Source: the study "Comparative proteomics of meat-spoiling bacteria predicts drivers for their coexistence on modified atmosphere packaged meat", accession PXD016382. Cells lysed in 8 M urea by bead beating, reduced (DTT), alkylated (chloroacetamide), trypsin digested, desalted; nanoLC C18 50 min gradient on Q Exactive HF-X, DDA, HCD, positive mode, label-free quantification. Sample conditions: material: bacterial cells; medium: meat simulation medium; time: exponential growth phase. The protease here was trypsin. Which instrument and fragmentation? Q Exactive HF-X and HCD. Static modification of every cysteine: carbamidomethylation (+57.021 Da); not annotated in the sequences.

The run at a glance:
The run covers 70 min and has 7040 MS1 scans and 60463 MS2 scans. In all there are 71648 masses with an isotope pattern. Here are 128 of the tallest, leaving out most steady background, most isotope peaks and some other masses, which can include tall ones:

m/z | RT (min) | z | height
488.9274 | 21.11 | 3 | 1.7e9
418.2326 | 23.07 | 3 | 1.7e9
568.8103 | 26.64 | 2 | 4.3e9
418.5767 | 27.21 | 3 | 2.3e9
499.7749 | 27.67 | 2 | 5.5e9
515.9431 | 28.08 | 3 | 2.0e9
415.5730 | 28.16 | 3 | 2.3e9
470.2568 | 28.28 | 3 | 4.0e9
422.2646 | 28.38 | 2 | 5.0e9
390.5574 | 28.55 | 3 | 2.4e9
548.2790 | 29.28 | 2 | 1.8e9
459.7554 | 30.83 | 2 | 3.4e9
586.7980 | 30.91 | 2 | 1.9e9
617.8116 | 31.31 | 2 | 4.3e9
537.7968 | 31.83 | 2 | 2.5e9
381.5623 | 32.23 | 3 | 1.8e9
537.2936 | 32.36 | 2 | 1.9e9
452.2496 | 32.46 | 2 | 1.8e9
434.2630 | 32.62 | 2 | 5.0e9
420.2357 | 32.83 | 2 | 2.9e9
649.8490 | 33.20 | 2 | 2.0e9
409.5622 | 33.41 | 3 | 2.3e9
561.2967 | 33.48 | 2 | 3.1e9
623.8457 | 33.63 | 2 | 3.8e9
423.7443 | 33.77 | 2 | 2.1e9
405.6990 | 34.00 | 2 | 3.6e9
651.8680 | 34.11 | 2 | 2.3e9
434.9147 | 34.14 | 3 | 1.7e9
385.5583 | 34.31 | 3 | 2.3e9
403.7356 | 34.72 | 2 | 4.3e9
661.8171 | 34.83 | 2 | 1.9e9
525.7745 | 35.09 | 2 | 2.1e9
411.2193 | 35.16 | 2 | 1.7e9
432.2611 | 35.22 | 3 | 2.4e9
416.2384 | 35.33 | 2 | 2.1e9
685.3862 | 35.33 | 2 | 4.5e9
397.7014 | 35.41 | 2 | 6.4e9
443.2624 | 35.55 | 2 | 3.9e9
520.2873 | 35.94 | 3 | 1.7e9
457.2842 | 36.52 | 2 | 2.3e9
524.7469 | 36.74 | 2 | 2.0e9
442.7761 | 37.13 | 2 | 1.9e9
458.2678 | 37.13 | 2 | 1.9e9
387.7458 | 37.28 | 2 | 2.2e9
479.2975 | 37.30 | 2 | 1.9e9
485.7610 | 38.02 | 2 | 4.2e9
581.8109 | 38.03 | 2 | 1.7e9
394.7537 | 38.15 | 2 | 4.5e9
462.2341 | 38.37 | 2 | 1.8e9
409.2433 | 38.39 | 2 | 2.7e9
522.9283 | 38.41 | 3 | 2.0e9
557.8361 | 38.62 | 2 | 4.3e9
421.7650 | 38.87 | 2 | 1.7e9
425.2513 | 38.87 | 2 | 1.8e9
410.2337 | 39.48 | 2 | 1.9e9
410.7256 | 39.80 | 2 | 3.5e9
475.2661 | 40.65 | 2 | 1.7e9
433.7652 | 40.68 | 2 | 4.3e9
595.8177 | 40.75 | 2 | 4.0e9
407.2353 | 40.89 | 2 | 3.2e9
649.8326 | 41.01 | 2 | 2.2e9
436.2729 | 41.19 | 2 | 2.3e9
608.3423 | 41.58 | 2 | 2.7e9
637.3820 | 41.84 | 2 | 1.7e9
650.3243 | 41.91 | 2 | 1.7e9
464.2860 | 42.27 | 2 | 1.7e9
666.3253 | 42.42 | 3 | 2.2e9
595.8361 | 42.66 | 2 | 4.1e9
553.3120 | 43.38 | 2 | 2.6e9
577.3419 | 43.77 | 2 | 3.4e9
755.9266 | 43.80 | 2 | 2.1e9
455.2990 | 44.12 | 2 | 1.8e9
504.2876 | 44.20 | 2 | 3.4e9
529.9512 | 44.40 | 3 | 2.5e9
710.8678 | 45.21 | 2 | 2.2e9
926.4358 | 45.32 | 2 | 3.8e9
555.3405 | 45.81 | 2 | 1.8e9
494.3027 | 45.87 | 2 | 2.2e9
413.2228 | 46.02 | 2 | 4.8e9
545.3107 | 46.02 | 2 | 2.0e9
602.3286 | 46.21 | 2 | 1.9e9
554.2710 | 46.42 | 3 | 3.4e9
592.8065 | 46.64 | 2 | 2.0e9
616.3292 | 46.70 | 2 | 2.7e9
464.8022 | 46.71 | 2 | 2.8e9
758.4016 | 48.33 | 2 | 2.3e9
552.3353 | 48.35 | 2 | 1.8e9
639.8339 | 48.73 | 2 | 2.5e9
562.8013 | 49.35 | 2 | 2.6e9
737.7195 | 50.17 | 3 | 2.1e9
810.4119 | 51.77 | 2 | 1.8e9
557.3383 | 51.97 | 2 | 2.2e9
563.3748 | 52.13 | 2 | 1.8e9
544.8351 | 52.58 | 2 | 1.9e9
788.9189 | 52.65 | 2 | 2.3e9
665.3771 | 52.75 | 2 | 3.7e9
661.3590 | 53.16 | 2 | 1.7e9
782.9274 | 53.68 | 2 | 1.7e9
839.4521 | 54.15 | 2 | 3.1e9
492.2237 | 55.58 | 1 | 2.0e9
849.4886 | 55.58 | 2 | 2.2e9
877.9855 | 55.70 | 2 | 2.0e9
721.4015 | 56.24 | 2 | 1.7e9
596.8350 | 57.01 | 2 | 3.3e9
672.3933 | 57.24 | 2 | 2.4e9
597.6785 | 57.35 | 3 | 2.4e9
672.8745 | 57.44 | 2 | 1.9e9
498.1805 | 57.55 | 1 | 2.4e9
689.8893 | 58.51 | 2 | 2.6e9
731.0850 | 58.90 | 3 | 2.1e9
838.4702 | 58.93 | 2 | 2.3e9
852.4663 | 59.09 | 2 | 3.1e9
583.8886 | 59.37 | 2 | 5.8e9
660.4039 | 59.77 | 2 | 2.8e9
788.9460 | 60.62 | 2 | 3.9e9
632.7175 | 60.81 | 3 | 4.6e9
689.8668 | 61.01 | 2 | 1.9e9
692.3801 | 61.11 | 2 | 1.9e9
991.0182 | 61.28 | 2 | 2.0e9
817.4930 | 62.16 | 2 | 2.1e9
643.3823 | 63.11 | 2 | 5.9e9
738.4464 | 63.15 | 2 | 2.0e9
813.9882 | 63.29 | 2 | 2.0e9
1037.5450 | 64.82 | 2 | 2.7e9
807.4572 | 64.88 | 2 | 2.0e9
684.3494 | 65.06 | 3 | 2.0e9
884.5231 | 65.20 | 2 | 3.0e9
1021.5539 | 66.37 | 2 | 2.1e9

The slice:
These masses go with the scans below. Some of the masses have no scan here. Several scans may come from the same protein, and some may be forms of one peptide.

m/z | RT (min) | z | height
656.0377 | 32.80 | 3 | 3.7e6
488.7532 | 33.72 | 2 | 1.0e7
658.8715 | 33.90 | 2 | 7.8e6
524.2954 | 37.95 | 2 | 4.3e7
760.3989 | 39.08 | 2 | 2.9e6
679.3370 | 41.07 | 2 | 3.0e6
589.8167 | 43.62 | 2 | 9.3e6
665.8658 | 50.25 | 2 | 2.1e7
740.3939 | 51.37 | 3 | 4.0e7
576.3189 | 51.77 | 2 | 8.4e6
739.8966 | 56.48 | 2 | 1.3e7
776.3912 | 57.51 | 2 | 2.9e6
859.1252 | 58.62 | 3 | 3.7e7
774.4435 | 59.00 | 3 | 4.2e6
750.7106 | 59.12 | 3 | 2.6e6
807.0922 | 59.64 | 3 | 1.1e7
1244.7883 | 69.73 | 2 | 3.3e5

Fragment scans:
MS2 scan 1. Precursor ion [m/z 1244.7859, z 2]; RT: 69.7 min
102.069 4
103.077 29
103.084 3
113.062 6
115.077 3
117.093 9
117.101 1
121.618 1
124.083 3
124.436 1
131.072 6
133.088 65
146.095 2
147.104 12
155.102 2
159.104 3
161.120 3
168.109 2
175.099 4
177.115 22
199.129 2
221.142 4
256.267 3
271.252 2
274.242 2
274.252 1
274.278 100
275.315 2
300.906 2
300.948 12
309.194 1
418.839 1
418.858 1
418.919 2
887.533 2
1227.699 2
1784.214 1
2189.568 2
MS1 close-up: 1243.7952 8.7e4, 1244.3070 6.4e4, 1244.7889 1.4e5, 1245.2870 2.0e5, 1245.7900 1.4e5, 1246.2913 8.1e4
Leading candidate: none found

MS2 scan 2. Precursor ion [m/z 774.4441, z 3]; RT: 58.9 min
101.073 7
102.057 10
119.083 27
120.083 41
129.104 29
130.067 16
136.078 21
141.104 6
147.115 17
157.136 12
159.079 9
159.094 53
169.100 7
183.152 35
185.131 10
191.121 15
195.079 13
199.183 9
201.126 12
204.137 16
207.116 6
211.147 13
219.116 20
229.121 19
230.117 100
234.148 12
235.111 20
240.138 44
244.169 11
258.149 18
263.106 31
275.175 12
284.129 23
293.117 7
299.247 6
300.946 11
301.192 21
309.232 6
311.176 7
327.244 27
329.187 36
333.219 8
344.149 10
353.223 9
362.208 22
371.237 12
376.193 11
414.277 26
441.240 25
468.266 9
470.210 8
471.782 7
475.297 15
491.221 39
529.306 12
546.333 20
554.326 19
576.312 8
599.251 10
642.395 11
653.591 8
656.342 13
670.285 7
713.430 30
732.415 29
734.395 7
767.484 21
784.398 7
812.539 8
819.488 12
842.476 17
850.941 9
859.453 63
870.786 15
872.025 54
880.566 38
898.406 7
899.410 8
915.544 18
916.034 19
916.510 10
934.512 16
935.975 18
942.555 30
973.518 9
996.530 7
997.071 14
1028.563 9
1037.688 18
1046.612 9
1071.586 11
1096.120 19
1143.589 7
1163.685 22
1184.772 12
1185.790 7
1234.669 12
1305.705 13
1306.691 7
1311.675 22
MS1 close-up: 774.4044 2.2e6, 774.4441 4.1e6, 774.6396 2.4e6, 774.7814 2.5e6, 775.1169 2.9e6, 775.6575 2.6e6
Leading candidate: TQVYSPGFGSIFPKPVIGIVSK
Certainty: very likely
From: Ethanolamine utilization protein EutP (eutP, A0A1D2LYJ3)
Matched peaks: 101.07 -> immonium Q, 120.08 -> immonium F, 129.10 -> y1-H2O, 136.08 -> immonium Y, 147.12 -> y1, 230.12 -> b2, 234.15 -> y2, 240.14 -> int GSI-H2O, 258.15 -> int GSI, 301.19 -> a3, 311.18 -> b3-H2O, 329.19 -> b3, 333.22 -> y3, 812.54 -> y8, 872.03 -> y17²⁺, 915.54 -> y18²⁺, 997.07 -> y19²⁺, 1037.69 -> y10, 1046.61 -> y20²⁺
Likely co-fragmented peptide: FDIDIPSDEKNLDGLNFLAGK, charge 3, m/z 774.40; its peaks: 204.14 -> y2, 263.11 -> b2, 275.18 -> y3, 376.19 -> b3, 491.22 -> b4, 819.49 -> y8, 934.51 -> y9

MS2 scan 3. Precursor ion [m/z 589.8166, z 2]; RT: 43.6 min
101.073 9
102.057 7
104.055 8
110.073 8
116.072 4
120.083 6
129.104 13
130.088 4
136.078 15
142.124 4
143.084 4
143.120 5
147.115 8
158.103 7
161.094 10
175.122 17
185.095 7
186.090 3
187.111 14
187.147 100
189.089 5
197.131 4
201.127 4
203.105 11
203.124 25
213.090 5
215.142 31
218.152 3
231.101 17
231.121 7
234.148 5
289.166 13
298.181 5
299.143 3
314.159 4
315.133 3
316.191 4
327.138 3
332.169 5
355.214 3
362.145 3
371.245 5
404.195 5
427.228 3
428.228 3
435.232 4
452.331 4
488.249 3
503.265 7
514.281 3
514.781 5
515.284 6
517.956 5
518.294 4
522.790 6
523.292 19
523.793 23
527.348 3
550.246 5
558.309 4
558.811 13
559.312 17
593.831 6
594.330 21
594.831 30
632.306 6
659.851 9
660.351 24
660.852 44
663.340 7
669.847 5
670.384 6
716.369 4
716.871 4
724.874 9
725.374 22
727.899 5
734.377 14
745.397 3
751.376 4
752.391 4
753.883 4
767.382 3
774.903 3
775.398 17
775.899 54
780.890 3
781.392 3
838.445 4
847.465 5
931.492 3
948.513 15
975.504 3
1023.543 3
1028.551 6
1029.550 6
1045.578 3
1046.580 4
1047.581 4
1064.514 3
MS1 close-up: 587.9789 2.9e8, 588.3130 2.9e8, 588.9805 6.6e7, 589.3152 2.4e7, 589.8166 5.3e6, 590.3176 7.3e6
Leading candidate: MVTLAIDSSNK
Certainty: very likely
From: tRNA (Adenosine(37)-N6)-threonylcarbamoyltransferase complex dimerization subunit type 1 TsaB (tsaB, A0A1D2L2W7)
Matched peaks: 104.06 -> immonium M, 129.10 -> y1-H2O, 130.09 -> y1-NH3, 147.12 -> y1, 203.12 -> a2, 231.12 -> b2, 314.16 -> b3-H2O, 332.17 -> b3, 663.34 -> y6, 716.37 -> y7-H2O, 734.38 -> y7, 847.47 -> y8, 931.49 -> y9-NH3, 948.51 -> y9, 1047.58 -> y10

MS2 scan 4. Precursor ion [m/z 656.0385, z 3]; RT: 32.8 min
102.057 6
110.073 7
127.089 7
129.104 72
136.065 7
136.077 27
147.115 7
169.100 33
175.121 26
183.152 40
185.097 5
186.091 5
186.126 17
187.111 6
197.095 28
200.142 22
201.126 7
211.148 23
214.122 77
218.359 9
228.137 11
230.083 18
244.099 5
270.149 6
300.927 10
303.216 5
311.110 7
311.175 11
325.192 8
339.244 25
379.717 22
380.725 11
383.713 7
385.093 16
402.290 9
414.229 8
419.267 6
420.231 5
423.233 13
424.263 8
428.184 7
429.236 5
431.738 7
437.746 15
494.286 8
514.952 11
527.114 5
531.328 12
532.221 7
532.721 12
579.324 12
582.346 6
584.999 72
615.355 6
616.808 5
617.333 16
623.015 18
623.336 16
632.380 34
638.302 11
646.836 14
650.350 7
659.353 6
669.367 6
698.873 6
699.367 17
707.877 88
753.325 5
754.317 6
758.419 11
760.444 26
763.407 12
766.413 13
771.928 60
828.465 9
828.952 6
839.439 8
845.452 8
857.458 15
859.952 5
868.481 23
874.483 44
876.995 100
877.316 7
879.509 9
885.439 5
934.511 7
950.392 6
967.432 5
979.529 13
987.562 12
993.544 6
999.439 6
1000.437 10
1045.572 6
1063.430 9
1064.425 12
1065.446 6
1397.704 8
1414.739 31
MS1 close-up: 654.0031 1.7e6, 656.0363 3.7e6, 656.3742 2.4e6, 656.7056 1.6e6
Leading candidate: VNPIKPSNELNQTEVKR
Certainty: near certain
From: Formamidopyrimidine-DNA glycosylase (mutM, A0A1D2JZZ8)
Matched peaks: 102.06 -> immonium E, 175.12 -> y1, 183.15 -> int PI-CO, 186.13 -> a2, 197.10 -> b2-NH3, 200.14 -> int LN-CO, 211.15 -> int PI, 214.12 -> b2, 228.14 -> int LN, 303.22 -> y2, 311.18 -> b3, 325.19 -> int NPI, 339.24 -> int PIK, 380.73 -> y6²⁺, 402.29 -> y3, 424.26 -> b4, 428.18 -> int PSNE, 429.24 -> y7-NH3²⁺, 437.75 -> y7²⁺, 494.29 -> y8²⁺, 531.33 -> y4, 585.00 -> y15³⁺, 615.36 -> y5-NH3, 623.02 -> y16³⁺, 632.38 -> y5, 650.35 -> prec-NH3³⁺, 659.35 -> y11²⁺, 698.87 -> y12-H2O²⁺, 699.37 -> y12-NH3²⁺, 707.88 -> y12²⁺, 760.44 -> y6, 763.41 -> y13-NH3²⁺, 771.93 -> y13²⁺, 828.47 -> y14²⁺, 857.46 -> y7-NH3, 868.48 -> y15-NH3²⁺, 874.48 -> y7, 877.00 -> y15²⁺, 979.53 -> b9, 987.56 -> y8, 1397.70 -> y12-NH3, 1414.74 -> y12

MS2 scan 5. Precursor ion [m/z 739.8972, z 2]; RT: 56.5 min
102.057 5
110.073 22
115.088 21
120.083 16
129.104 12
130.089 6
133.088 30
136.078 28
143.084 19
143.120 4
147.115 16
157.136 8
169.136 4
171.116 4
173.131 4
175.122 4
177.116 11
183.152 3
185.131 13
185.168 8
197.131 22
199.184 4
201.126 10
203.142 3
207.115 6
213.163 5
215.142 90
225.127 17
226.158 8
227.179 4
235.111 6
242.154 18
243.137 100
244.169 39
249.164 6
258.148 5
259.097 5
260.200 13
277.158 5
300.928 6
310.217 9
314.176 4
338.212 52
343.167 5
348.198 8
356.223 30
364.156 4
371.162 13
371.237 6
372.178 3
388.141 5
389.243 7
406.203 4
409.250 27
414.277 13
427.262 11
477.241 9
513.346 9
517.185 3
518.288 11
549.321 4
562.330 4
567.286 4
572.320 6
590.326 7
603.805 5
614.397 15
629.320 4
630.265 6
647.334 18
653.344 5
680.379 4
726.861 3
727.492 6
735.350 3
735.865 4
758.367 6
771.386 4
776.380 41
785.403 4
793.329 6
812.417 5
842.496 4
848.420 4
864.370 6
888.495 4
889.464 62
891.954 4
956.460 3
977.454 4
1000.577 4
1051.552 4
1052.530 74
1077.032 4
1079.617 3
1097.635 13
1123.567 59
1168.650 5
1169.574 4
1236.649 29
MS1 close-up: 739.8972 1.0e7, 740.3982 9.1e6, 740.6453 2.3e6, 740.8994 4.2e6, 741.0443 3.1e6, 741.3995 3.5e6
Leading candidate: ELLAYLEEEEIK
Certainty: near certain
From: Ethanolamine utilization protein EutP (eutP, A0A1D2LYJ3)
Matched peaks: 102.06 -> a1, 129.10 -> y1-H2O, 130.09 -> y1-NH3, 136.08 -> immonium Y, 147.12 -> y1, 157.14 -> int LA-CO, 185.13 -> int LA, 199.18 -> int LL-CO, 207.12 -> int AY-CO, 215.14 -> a2, 225.13 -> b2-H2O, 227.18 -> int LL, 235.11 -> int AY, 243.14 -> b2, 249.16 -> int YL-CO, 259.10 -> int EE, 260.20 -> y2, 277.16 -> int YL, 338.21 -> b3-H2O, 348.20 -> int LAY, 356.22 -> b3, 371.24 -> y3-H2O, 388.14 -> int EEE, 389.24 -> y3, 406.20 -> int YLE, 409.25 -> b4-H2O, 427.26 -> b4, 477.24 -> int AYLE, 517.19 -> int EEEE, 518.29 -> y4, 562.33 -> a5, 572.32 -> b5-H2O, 590.33 -> b5, 629.32 -> y5-H2O, 647.33 -> y5, 758.37 -> y6-H2O, 776.38 -> y6, 889.46 -> y7, 1052.53 -> y8, 1123.57 -> y9, 1236.65 -> y10

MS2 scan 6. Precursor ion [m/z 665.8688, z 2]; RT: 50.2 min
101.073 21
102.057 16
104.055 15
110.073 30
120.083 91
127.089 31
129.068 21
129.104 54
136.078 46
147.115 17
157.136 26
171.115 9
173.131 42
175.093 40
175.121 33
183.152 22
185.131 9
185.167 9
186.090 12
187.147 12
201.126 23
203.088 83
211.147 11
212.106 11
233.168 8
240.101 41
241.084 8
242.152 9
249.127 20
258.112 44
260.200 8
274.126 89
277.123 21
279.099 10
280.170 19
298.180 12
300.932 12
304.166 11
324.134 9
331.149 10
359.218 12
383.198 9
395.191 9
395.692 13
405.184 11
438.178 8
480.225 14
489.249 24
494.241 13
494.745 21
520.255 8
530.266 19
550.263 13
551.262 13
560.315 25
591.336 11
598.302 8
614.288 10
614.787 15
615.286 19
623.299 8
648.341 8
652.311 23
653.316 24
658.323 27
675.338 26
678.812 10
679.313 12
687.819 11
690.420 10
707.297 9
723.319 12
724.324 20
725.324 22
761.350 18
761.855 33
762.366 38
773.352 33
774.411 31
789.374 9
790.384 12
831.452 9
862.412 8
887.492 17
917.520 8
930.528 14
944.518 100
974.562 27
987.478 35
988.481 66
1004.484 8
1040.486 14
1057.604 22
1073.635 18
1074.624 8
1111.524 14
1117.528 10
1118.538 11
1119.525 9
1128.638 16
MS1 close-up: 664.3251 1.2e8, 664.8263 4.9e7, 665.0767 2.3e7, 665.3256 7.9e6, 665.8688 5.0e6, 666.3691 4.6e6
Leading candidate: AMAIGLVDGNEIK
Certainty: near certain
From: tRNA (Adenosine(37)-N6)-threonylcarbamoyltransferase complex dimerization subunit type 1 TsaB (tsaB, A0A1D2L2W7)
Matched peaks: 102.06 -> immonium E, 104.06 -> immonium M, 129.10 -> y1-H2O, 147.12 -> y1, 175.09 -> a2, 203.09 -> b2, 242.15 -> int AIG, 260.20 -> y2, 274.13 -> b3, 560.32 -> y5, 675.34 -> y6, 774.41 -> y7, 887.49 -> y8, 944.52 -> y9, 1057.60 -> y10, 1128.64 -> y11

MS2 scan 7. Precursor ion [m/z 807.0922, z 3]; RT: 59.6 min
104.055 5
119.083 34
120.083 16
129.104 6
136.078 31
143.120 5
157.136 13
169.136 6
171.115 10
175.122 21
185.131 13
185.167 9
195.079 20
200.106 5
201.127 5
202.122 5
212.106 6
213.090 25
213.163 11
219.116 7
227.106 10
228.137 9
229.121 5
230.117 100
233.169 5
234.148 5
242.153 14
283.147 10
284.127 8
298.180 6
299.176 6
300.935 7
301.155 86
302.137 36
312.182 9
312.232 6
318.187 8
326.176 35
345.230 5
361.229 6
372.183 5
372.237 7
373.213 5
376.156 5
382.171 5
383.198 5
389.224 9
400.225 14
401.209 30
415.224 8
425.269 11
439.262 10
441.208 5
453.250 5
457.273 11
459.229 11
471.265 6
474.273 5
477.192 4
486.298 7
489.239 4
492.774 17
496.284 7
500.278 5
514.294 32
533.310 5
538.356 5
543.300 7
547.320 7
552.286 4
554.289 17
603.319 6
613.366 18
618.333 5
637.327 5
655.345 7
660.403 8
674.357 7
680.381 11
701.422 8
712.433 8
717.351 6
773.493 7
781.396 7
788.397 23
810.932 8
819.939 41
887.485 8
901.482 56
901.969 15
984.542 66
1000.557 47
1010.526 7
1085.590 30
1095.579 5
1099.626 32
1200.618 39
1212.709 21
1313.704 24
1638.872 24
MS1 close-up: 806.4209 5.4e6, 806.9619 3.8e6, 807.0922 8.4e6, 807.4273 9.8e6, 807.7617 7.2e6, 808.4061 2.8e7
Leading candidate: TQAVAFYPDIIDTPGEYILHR
Certainty: near certain
From: Ethanolamine utilization protein EutP (eutP, A0A1D2LYJ3)
Matched peaks: 120.08 -> immonium F, 136.08 -> immonium Y, 143.12 -> int AV-CO, 171.12 -> int AV, 175.12 -> y1, 200.11 -> int QA, 201.13 -> int DI-CO, 202.12 -> a2, 212.11 -> b2-H2O, 213.09 -> b2-NH3, 219.12 -> int AF, 229.12 -> int DI, 230.12 -> b2, 242.15 -> int AVA, 283.15 -> b3-H2O, 284.13 -> b3-NH3, 299.18 -> int QAV, 301.16 -> b3, 312.18 -> y2, 318.19 -> int VAF, 326.18 -> int PDI, 376.16 -> int YPD, 383.20 -> b4-NH3, 389.22 -> int AVAF, 400.23 -> b4, 425.27 -> y3, 439.26 -> int PDII, 453.25 -> b5-H2O, 471.27 -> b5, 489.24 -> int YPDI, 492.77 -> y8²⁺, 538.36 -> y4, 543.30 -> y9²⁺, 554.29 -> int PDIID, 618.33 -> b6, 701.42 -> y5, 781.40 -> b7, 810.93 -> y14-H2O²⁺, 819.94 -> y14²⁺, 887.49 -> y7, 901.48 -> y15²⁺, 984.54 -> y8, 1010.53 -> y17²⁺, 1085.59 -> y9, 1095.58 -> y19²⁺, 1200.62 -> y10, 1313.70 -> y11, 1638.87 -> y14

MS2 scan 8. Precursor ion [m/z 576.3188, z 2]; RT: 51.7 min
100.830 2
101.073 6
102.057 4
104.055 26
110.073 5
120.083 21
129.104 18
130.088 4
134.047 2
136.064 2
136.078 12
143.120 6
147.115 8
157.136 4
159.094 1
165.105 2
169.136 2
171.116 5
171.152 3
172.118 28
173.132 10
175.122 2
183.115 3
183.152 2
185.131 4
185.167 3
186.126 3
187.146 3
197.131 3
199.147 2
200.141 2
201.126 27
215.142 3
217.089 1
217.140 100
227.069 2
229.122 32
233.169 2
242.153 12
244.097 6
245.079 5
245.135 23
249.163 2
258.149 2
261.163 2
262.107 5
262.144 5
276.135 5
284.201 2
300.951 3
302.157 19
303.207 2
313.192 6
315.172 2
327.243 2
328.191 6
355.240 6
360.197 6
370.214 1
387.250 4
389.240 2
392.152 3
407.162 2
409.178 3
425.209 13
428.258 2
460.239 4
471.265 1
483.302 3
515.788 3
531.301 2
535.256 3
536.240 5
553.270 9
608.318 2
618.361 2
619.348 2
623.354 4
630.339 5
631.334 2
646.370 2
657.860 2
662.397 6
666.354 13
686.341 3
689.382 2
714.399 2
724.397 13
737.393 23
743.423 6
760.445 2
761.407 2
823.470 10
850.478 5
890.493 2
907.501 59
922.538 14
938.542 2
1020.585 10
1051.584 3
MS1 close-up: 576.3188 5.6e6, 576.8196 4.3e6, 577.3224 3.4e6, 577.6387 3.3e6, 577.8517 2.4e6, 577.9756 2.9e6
Leading candidate: MLGLALQYDK
Certainty: near certain
From: Ethanolamine utilization protein EutP (eutP, A0A1D2LYJ3)
Matched peaks: 101.07 -> immonium Q, 104.06 -> immonium M, 129.10 -> y1-H2O, 130.09 -> y1-NH3, 136.08 -> immonium Y, 143.12 -> int LG-CO, 147.12 -> y1, 157.14 -> int LA-CO, 171.12 -> int LG, 185.13 -> int LA, 217.14 -> a2, 242.15 -> int LQ, 245.14 -> b2, 262.14 -> y2, 284.20 -> int LGL, 302.16 -> b3, 313.19 -> int ALQ, 355.24 -> int LGLA, 360.20 -> y6-H2O²⁺, 407.16 -> int QYD, 425.21 -> y3, 535.26 -> y4-H2O, 536.24 -> y4-NH3, 553.27 -> y4, 666.35 -> y5, 737.39 -> y6, 850.48 -> y7, 890.49 -> b8, 907.50 -> y8, 1020.59 -> y9

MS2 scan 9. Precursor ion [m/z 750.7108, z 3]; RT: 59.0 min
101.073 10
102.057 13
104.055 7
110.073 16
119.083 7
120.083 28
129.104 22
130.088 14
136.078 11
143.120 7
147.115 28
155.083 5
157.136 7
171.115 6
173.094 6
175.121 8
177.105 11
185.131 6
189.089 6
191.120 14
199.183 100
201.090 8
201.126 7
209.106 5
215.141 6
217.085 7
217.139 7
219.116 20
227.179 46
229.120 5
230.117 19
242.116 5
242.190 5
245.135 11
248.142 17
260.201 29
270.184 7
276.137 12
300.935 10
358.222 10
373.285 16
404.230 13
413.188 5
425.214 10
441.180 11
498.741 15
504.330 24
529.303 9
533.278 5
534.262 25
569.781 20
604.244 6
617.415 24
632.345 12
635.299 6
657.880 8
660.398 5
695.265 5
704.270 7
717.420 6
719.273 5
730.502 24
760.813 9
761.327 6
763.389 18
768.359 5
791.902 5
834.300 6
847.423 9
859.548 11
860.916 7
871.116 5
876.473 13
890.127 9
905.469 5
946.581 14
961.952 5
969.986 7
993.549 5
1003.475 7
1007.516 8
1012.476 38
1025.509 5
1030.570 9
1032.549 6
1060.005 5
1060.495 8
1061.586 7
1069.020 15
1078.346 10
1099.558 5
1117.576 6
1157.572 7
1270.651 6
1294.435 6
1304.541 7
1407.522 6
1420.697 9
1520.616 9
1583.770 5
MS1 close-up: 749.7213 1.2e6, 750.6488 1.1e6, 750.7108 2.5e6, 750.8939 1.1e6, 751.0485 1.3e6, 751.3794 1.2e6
Leading candidate: ILTSDHYDDEDSELLMILK
Certainty: near certain
From: Transcription antiterminator BglG (licT, A0A1D2KEQ0)
Matched peaks: 102.06 -> immonium E, 104.06 -> immonium M, 110.07 -> immonium H, 129.10 -> y1-H2O, 130.09 -> y1-NH3, 136.08 -> immonium Y, 147.12 -> y1, 189.09 -> int TS, 199.18 -> a2, 215.14 -> int LT, 217.09 -> int SE, 217.14 -> int LM-CO, 227.18 -> b2, 242.19 -> y2-H2O, 245.14 -> int LM, 260.20 -> y2, 358.22 -> int LLM, 373.29 -> y3, 441.18 -> int TSDH, 504.33 -> y4, 617.42 -> y5, 730.50 -> y6, 760.81 -> b13²⁺, 859.55 -> y7, 860.92 -> y14²⁺, 946.58 -> y8, 961.95 -> y16²⁺, 1003.48 -> y17-H2O²⁺, 1012.48 -> y17²⁺, 1060.01 -> y18-H2O²⁺, 1060.50 -> y18-NH3²⁺, 1061.59 -> y9, 1069.02 -> y18²⁺, 1304.54 -> b11, 1420.70 -> y12, 1520.62 -> b13, 1583.77 -> y13

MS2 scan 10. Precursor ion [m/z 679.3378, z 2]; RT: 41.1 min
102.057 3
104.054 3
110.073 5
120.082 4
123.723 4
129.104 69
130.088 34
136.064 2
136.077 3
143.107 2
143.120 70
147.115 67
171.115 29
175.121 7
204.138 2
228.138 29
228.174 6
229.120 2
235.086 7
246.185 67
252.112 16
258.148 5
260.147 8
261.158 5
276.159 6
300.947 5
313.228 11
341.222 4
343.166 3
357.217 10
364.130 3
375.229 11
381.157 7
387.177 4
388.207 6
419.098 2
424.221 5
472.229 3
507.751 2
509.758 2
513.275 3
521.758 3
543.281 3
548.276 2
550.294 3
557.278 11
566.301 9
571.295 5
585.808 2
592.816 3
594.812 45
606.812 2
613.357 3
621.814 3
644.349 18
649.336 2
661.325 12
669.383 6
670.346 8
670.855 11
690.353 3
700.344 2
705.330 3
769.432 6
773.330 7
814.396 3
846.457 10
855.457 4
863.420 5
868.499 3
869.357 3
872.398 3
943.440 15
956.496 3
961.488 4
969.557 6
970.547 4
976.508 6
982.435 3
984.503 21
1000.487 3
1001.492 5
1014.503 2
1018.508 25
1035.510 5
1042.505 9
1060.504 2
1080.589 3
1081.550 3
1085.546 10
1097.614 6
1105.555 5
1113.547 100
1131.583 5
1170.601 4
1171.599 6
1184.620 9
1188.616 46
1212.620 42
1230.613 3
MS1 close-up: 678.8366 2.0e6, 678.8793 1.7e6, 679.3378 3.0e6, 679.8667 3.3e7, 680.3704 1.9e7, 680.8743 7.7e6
Leading candidate: NHEIDMELVEK at M+1
Certainty: near certain
From: Transcription antiterminator BglG (licT, A0A1D2KEQ0)
Matched peaks: 102.06 -> immonium E, 104.05 -> immonium M, 110.07 -> immonium H, 129.10 -> y1-H2O, 130.09 -> y1-NH3, 147.12 -> y1, 235.09 -> b2-NH3, 252.11 -> b2, 258.15 -> y2-H2O, 276.16 -> y2, 357.22 -> y3-H2O, 364.13 -> b3-NH3, 375.23 -> y3, 381.16 -> b3, 621.81 -> y10²⁺, 869.36 -> b7, 976.51 -> y8, 982.44 -> b8, 1105.56 -> y9

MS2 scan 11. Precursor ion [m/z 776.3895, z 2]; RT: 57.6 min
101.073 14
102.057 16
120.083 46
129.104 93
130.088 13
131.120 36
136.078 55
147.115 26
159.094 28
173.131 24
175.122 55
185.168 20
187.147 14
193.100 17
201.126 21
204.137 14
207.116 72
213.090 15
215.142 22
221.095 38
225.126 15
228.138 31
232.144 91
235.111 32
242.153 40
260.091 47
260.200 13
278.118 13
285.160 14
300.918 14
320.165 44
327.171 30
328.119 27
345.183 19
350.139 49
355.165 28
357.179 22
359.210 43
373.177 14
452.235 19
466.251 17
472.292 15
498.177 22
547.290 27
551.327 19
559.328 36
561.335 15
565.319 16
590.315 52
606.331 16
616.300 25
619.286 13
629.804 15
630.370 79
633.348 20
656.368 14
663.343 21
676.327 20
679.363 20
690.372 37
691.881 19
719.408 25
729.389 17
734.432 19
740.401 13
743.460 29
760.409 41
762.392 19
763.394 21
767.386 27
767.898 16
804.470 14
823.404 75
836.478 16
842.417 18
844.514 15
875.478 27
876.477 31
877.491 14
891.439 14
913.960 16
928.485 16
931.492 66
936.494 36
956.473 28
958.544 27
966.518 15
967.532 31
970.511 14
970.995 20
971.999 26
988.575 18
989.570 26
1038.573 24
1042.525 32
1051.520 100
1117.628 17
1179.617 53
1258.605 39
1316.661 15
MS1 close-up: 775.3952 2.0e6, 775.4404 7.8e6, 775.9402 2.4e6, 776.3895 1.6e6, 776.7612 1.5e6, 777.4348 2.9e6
Leading candidate: SFDYAYEIAEITK at M+2
Certainty: toss-up
From: Transcription antiterminator BglG (licT, A0A1D2KEQ0), if the peptide is right
Matched peaks: 102.06 -> immonium E, 120.08 -> immonium F, 129.10 -> y1-H2O, 130.09 -> y1-NH3, 136.08 -> immonium Y, 147.12 -> y1, 207.12 -> a2, 235.11 -> b2, 350.14 -> b3, 561.34 -> y5

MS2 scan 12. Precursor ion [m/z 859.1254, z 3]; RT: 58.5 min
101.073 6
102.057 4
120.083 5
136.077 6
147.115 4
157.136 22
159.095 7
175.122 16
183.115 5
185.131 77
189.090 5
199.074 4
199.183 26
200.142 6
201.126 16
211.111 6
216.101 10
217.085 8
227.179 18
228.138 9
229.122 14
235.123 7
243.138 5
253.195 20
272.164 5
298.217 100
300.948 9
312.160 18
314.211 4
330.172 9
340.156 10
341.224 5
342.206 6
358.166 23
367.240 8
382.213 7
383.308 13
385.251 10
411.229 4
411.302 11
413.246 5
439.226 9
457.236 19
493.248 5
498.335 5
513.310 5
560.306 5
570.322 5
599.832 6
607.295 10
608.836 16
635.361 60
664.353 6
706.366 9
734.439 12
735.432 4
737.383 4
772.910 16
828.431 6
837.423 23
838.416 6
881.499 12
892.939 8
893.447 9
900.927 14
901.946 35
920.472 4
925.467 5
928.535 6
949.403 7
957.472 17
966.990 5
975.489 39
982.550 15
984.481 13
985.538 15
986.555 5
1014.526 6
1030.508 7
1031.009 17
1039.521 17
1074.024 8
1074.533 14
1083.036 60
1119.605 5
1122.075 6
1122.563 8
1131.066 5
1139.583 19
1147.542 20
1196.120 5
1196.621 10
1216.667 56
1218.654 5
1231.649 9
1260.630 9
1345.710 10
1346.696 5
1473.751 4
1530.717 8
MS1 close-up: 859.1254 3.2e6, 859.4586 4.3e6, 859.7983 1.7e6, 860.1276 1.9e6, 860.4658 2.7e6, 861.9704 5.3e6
Leading candidate: LALLSQFEEAQEPHTFVPSYIR
Certainty: near certain
From: tRNA (Adenosine(37)-N6)-threonylcarbamoyltransferase complex dimerization subunit type 1 TsaB (tsaB, A0A1D2L2W7)
Matched peaks: 101.07 -> immonium Q, 102.06 -> immonium E, 120.08 -> immonium F, 136.08 -> immonium Y, 157.14 -> a2, 175.12 -> y1, 183.12 -> int LS-H2O, 185.13 -> b2, 199.18 -> int LL-CO, 201.13 -> int LS, 216.10 -> int SQ, 227.18 -> int LL, 235.12 -> int PH, 298.22 -> b3, 314.21 -> int LLS, 383.31 -> a4, 385.25 -> int ALLS, 411.30 -> b4, 498.34 -> b5, 560.31 -> y9²⁺, 599.83 -> y10-H2O²⁺, 608.84 -> y10²⁺, 635.36 -> y5, 664.35 -> y11-H2O²⁺, 734.44 -> y6, 737.38 -> y12²⁺, 772.91 -> y13²⁺, 828.43 -> y14-H2O²⁺, 837.42 -> y14²⁺, 881.50 -> y7, 892.94 -> y15-H2O²⁺, 893.45 -> y15-NH3²⁺, 901.95 -> y15²⁺, 975.49 -> y16²⁺, 982.55 -> y8, 1014.53 -> b9-NH3, 1030.51 -> y17-H2O²⁺, 1031.01 -> y17-NH3²⁺, 1039.52 -> y17²⁺, 1074.02 -> y18-H2O²⁺, 1074.53 -> y18-NH3²⁺, 1083.04 -> y18²⁺, 1119.61 -> y9, 1131.07 -> y19-NH3²⁺, 1139.58 -> y19²⁺, 1196.12 -> y20²⁺, 1196.62 -> y20²⁺ isotope, 1216.67 -> y10, 1231.65 -> y21²⁺, 1345.71 -> y11

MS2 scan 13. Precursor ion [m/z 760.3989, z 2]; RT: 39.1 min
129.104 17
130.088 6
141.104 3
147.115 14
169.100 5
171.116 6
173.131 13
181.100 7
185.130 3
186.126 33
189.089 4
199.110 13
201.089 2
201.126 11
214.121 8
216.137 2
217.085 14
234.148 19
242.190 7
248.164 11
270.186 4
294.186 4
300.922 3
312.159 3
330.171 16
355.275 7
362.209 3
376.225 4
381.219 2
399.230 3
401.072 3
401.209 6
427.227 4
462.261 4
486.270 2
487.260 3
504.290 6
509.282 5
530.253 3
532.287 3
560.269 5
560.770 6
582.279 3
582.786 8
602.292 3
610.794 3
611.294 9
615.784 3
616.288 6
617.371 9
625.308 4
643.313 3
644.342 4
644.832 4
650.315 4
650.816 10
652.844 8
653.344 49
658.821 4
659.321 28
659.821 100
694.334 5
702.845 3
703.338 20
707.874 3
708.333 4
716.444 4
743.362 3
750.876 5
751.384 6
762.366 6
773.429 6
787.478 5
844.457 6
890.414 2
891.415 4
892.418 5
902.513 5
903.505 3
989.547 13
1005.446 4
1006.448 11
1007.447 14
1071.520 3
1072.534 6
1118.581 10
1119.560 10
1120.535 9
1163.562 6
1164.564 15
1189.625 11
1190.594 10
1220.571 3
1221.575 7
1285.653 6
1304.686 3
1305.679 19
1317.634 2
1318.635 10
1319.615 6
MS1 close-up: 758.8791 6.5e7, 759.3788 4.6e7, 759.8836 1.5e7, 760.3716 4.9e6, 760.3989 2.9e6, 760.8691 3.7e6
Leading candidate: TDIAESDAVIQQTK at M+1
Certainty: near certain
From: Ethanolamine utilization protein EutP (eutP, A0A1D2LYJ3)
Matched peaks: 129.10 -> y1-H2O, 130.09 -> y1-NH3, 147.12 -> y1, 189.09 -> a2, 217.09 -> b2, 248.16 -> y2, 312.16 -> b3-H2O, 330.17 -> b3, 376.23 -> y3, 401.21 -> b4, 486.27 -> y4-H2O, 487.26 -> y4-NH3, 504.29 -> y4, 530.25 -> b5, 617.37 -> y5, 716.44 -> y6, 751.38 -> prec-NH3²⁺, 787.48 -> y7, 902.51 -> y8, 989.55 -> y9, 1118.58 -> y10, 1189.63 -> y11

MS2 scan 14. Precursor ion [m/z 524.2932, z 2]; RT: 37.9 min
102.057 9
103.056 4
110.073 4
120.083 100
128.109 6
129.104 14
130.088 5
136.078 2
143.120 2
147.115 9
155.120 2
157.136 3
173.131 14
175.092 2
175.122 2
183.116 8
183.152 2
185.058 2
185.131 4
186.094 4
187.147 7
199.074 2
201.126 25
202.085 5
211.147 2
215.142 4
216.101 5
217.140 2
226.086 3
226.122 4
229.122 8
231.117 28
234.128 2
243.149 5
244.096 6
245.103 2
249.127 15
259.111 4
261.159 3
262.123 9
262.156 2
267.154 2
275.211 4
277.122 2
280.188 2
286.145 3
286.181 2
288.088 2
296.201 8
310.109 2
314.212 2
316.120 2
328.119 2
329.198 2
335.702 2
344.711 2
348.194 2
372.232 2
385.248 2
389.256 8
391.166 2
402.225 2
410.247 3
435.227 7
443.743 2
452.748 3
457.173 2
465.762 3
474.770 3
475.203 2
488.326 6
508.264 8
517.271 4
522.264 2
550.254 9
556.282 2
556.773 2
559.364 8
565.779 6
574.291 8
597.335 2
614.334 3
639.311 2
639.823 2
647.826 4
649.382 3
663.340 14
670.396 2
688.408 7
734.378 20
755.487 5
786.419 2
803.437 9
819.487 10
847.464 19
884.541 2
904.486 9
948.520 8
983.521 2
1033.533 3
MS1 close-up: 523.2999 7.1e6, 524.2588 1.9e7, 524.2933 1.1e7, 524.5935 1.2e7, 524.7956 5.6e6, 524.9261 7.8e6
Compared with scan 3, the neutral mass is about 131.05 Da lighter. The peaks in common include scan 3's y1, y6, y7, y8 and y9. Shifted by that mass: scan 3's b3 to 201.13 (b2 here).
Leading candidate: VTLAIDSSNK
Certainty: near certain
From: tRNA (Adenosine(37)-N6)-threonylcarbamoyltransferase complex dimerization subunit type 1 TsaB (tsaB, A0A1D2L2W7)
Matched peaks: 129.10 -> y1-H2O, 130.09 -> y1-NH3, 147.12 -> y1, 173.13 -> a2, 183.12 -> b2-H2O, 201.13 -> b2, 243.15 -> y2-H2O, 261.16 -> y2, 286.18 -> int TLA, 296.20 -> b3-H2O, 314.21 -> b3, 348.19 -> y3, 385.25 -> b4, 435.23 -> y4, 550.25 -> y5, 663.34 -> y6, 734.38 -> y7, 847.46 -> y8, 948.52 -> y9
Likely co-fragmented peptide: EFFNETDEAVNKK, charge 3, m/z 524.26; its peaks: 275.21 -> y2, 277.12 -> b2, 389.26 -> y3, 488.33 -> y4, 559.36 -> y5, 688.41 -> y6, 803.44 -> y7, 904.49 -> y8, 1033.53 -> y9

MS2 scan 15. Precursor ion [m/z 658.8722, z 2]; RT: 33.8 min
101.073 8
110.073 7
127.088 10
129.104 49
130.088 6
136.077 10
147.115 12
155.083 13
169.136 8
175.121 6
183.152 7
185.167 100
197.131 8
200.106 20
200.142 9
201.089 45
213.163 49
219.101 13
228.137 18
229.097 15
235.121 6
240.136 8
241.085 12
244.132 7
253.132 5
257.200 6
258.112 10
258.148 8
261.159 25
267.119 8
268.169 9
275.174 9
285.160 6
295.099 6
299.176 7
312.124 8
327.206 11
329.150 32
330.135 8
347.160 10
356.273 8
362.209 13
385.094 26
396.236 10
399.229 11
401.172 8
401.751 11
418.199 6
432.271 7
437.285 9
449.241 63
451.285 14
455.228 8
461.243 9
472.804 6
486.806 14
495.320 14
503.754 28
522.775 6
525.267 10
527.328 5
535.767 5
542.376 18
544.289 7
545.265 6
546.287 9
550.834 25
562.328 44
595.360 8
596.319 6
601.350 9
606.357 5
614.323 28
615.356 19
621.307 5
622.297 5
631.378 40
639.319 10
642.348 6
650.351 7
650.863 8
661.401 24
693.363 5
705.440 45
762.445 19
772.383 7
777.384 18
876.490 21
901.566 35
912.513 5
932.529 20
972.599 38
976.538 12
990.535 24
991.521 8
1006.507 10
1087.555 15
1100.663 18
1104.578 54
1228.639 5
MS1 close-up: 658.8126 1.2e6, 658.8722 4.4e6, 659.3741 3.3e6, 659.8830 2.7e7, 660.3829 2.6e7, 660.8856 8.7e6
Leading candidate: VLNNNTVISTNK
Certainty: near certain
From: Transcription antiterminator BglG (licT, A0A1D2KEQ0)
Matched peaks: 129.10 -> y1-H2O, 130.09 -> y1-NH3, 147.12 -> y1, 185.17 -> a2, 213.16 -> b2, 244.13 -> y2-NH3, 261.16 -> y2, 327.21 -> b3, 362.21 -> y3, 449.24 -> y4, 562.33 -> y5, 639.32 -> b6-NH3, 650.35 -> prec-NH3²⁺, 661.40 -> y6, 762.45 -> y7, 876.49 -> y8, 990.54 -> y9, 1087.56 -> y10-NH3, 1104.58 -> y10

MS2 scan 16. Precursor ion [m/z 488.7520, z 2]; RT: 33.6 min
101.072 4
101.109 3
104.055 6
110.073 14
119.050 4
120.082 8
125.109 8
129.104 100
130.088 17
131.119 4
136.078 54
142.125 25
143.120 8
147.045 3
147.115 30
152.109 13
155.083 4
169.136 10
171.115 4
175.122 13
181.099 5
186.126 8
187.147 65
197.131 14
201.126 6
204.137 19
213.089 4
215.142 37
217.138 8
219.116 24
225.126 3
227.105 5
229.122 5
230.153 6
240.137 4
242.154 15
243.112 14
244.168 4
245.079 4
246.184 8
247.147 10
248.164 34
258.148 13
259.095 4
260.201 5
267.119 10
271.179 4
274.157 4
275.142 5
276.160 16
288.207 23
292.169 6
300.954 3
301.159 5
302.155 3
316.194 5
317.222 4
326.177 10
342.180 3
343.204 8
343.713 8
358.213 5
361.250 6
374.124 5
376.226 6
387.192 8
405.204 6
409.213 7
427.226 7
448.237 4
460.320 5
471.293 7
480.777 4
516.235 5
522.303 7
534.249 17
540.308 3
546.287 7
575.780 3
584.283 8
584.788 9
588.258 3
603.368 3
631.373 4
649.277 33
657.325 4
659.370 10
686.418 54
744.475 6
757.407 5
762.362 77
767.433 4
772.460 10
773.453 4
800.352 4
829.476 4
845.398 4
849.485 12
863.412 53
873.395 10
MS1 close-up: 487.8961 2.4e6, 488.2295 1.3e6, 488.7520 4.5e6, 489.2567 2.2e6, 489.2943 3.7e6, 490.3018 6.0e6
Leading candidate: LTLDEEEK
Certainty: near certain
From: Formamidopyrimidine-DNA glycosylase (mutM, A0A1D2JZZ8)
Matched peaks: 101.11 -> immonium K, 129.10 -> y1-H2O, 130.09 -> y1-NH3, 147.12 -> y1, 187.15 -> a2, 197.13 -> b2-H2O, 215.14 -> b2, 258.15 -> y2-H2O, 276.16 -> y2, 374.12 -> int DEE, 387.19 -> y3-H2O, 405.20 -> y3, 516.24 -> y4-H2O, 534.25 -> y4, 649.28 -> y5, 762.36 -> y6, 845.40 -> y7-H2O, 863.41 -> y7
Likely co-fragmented peptide: FRQNLLGK, charge 2, m/z 488.30; its peaks: 204.14 -> y2, 317.22 -> y3, 546.29 -> b4, 659.37 -> b5, 772.46 -> b6, 829.48 -> b7

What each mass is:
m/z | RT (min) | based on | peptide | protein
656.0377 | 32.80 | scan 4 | VNPIKPSNELNQTEVKR | mutM
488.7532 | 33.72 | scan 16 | LTLDEEEK | mutM
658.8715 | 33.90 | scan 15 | VLNNNTVISTNK | licT
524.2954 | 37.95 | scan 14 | VTLAIDSSNK | tsaB
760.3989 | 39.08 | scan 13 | TDIAESDAVIQQTK at M+1 | eutP
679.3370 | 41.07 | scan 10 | NHEIDMELVEK at M+1 | licT
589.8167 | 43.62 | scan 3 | MVTLAIDSSNK | tsaB
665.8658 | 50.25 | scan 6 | AMAIGLVDGNEIK | tsaB
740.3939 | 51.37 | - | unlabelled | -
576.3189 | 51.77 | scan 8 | MLGLALQYDK | eutP
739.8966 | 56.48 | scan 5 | ELLAYLEEEEIK | eutP
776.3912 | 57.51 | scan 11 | SFDYAYEIAEITK at M+2 (uncertain) | licT, if the peptide is right
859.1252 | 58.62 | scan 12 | LALLSQFEEAQEPHTFVPSYIR | tsaB
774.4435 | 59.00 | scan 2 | TQVYSPGFGSIFPKPVIGIVSK | eutP
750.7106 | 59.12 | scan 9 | ILTSDHYDDEDSELLMILK | licT
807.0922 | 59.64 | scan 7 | TQAVAFYPDIIDTPGEYILHR | eutP
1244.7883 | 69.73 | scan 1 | unlabelled | -

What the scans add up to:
- Scans 2, 5, 7, 8 and 13: 5 peptides of Ethanolamine utilization protein EutP (eutP, A0A1D2LYJ3). These scans cover residues 21-51, 77-112 and 136-147 of its 147 residues.
- Scans 3, 6, 12 and 14: 4 peptides of tRNA (Adenosine(37)-N6)-threonylcarbamoyltransferase complex dimerization subunit type 1 TsaB (tsaB, A0A1D2L2W7). These scans cover residues 1-24 and 198-219 of its 234 residues.
- Scans 4 and 16: 2 peptides of Formamidopyrimidine-DNA glycosylase (mutM, A0A1D2JZZ8). These scans cover residues 82-89 and 185-201 of its 277 residues.
- Scans 9, 10 and 15: 3 peptides of Transcription antiterminator BglG (licT, A0A1D2KEQ0). These scans cover residues 6-17, 36-46 and 215-233 of its 277 residues. Scan 11 may belong here too.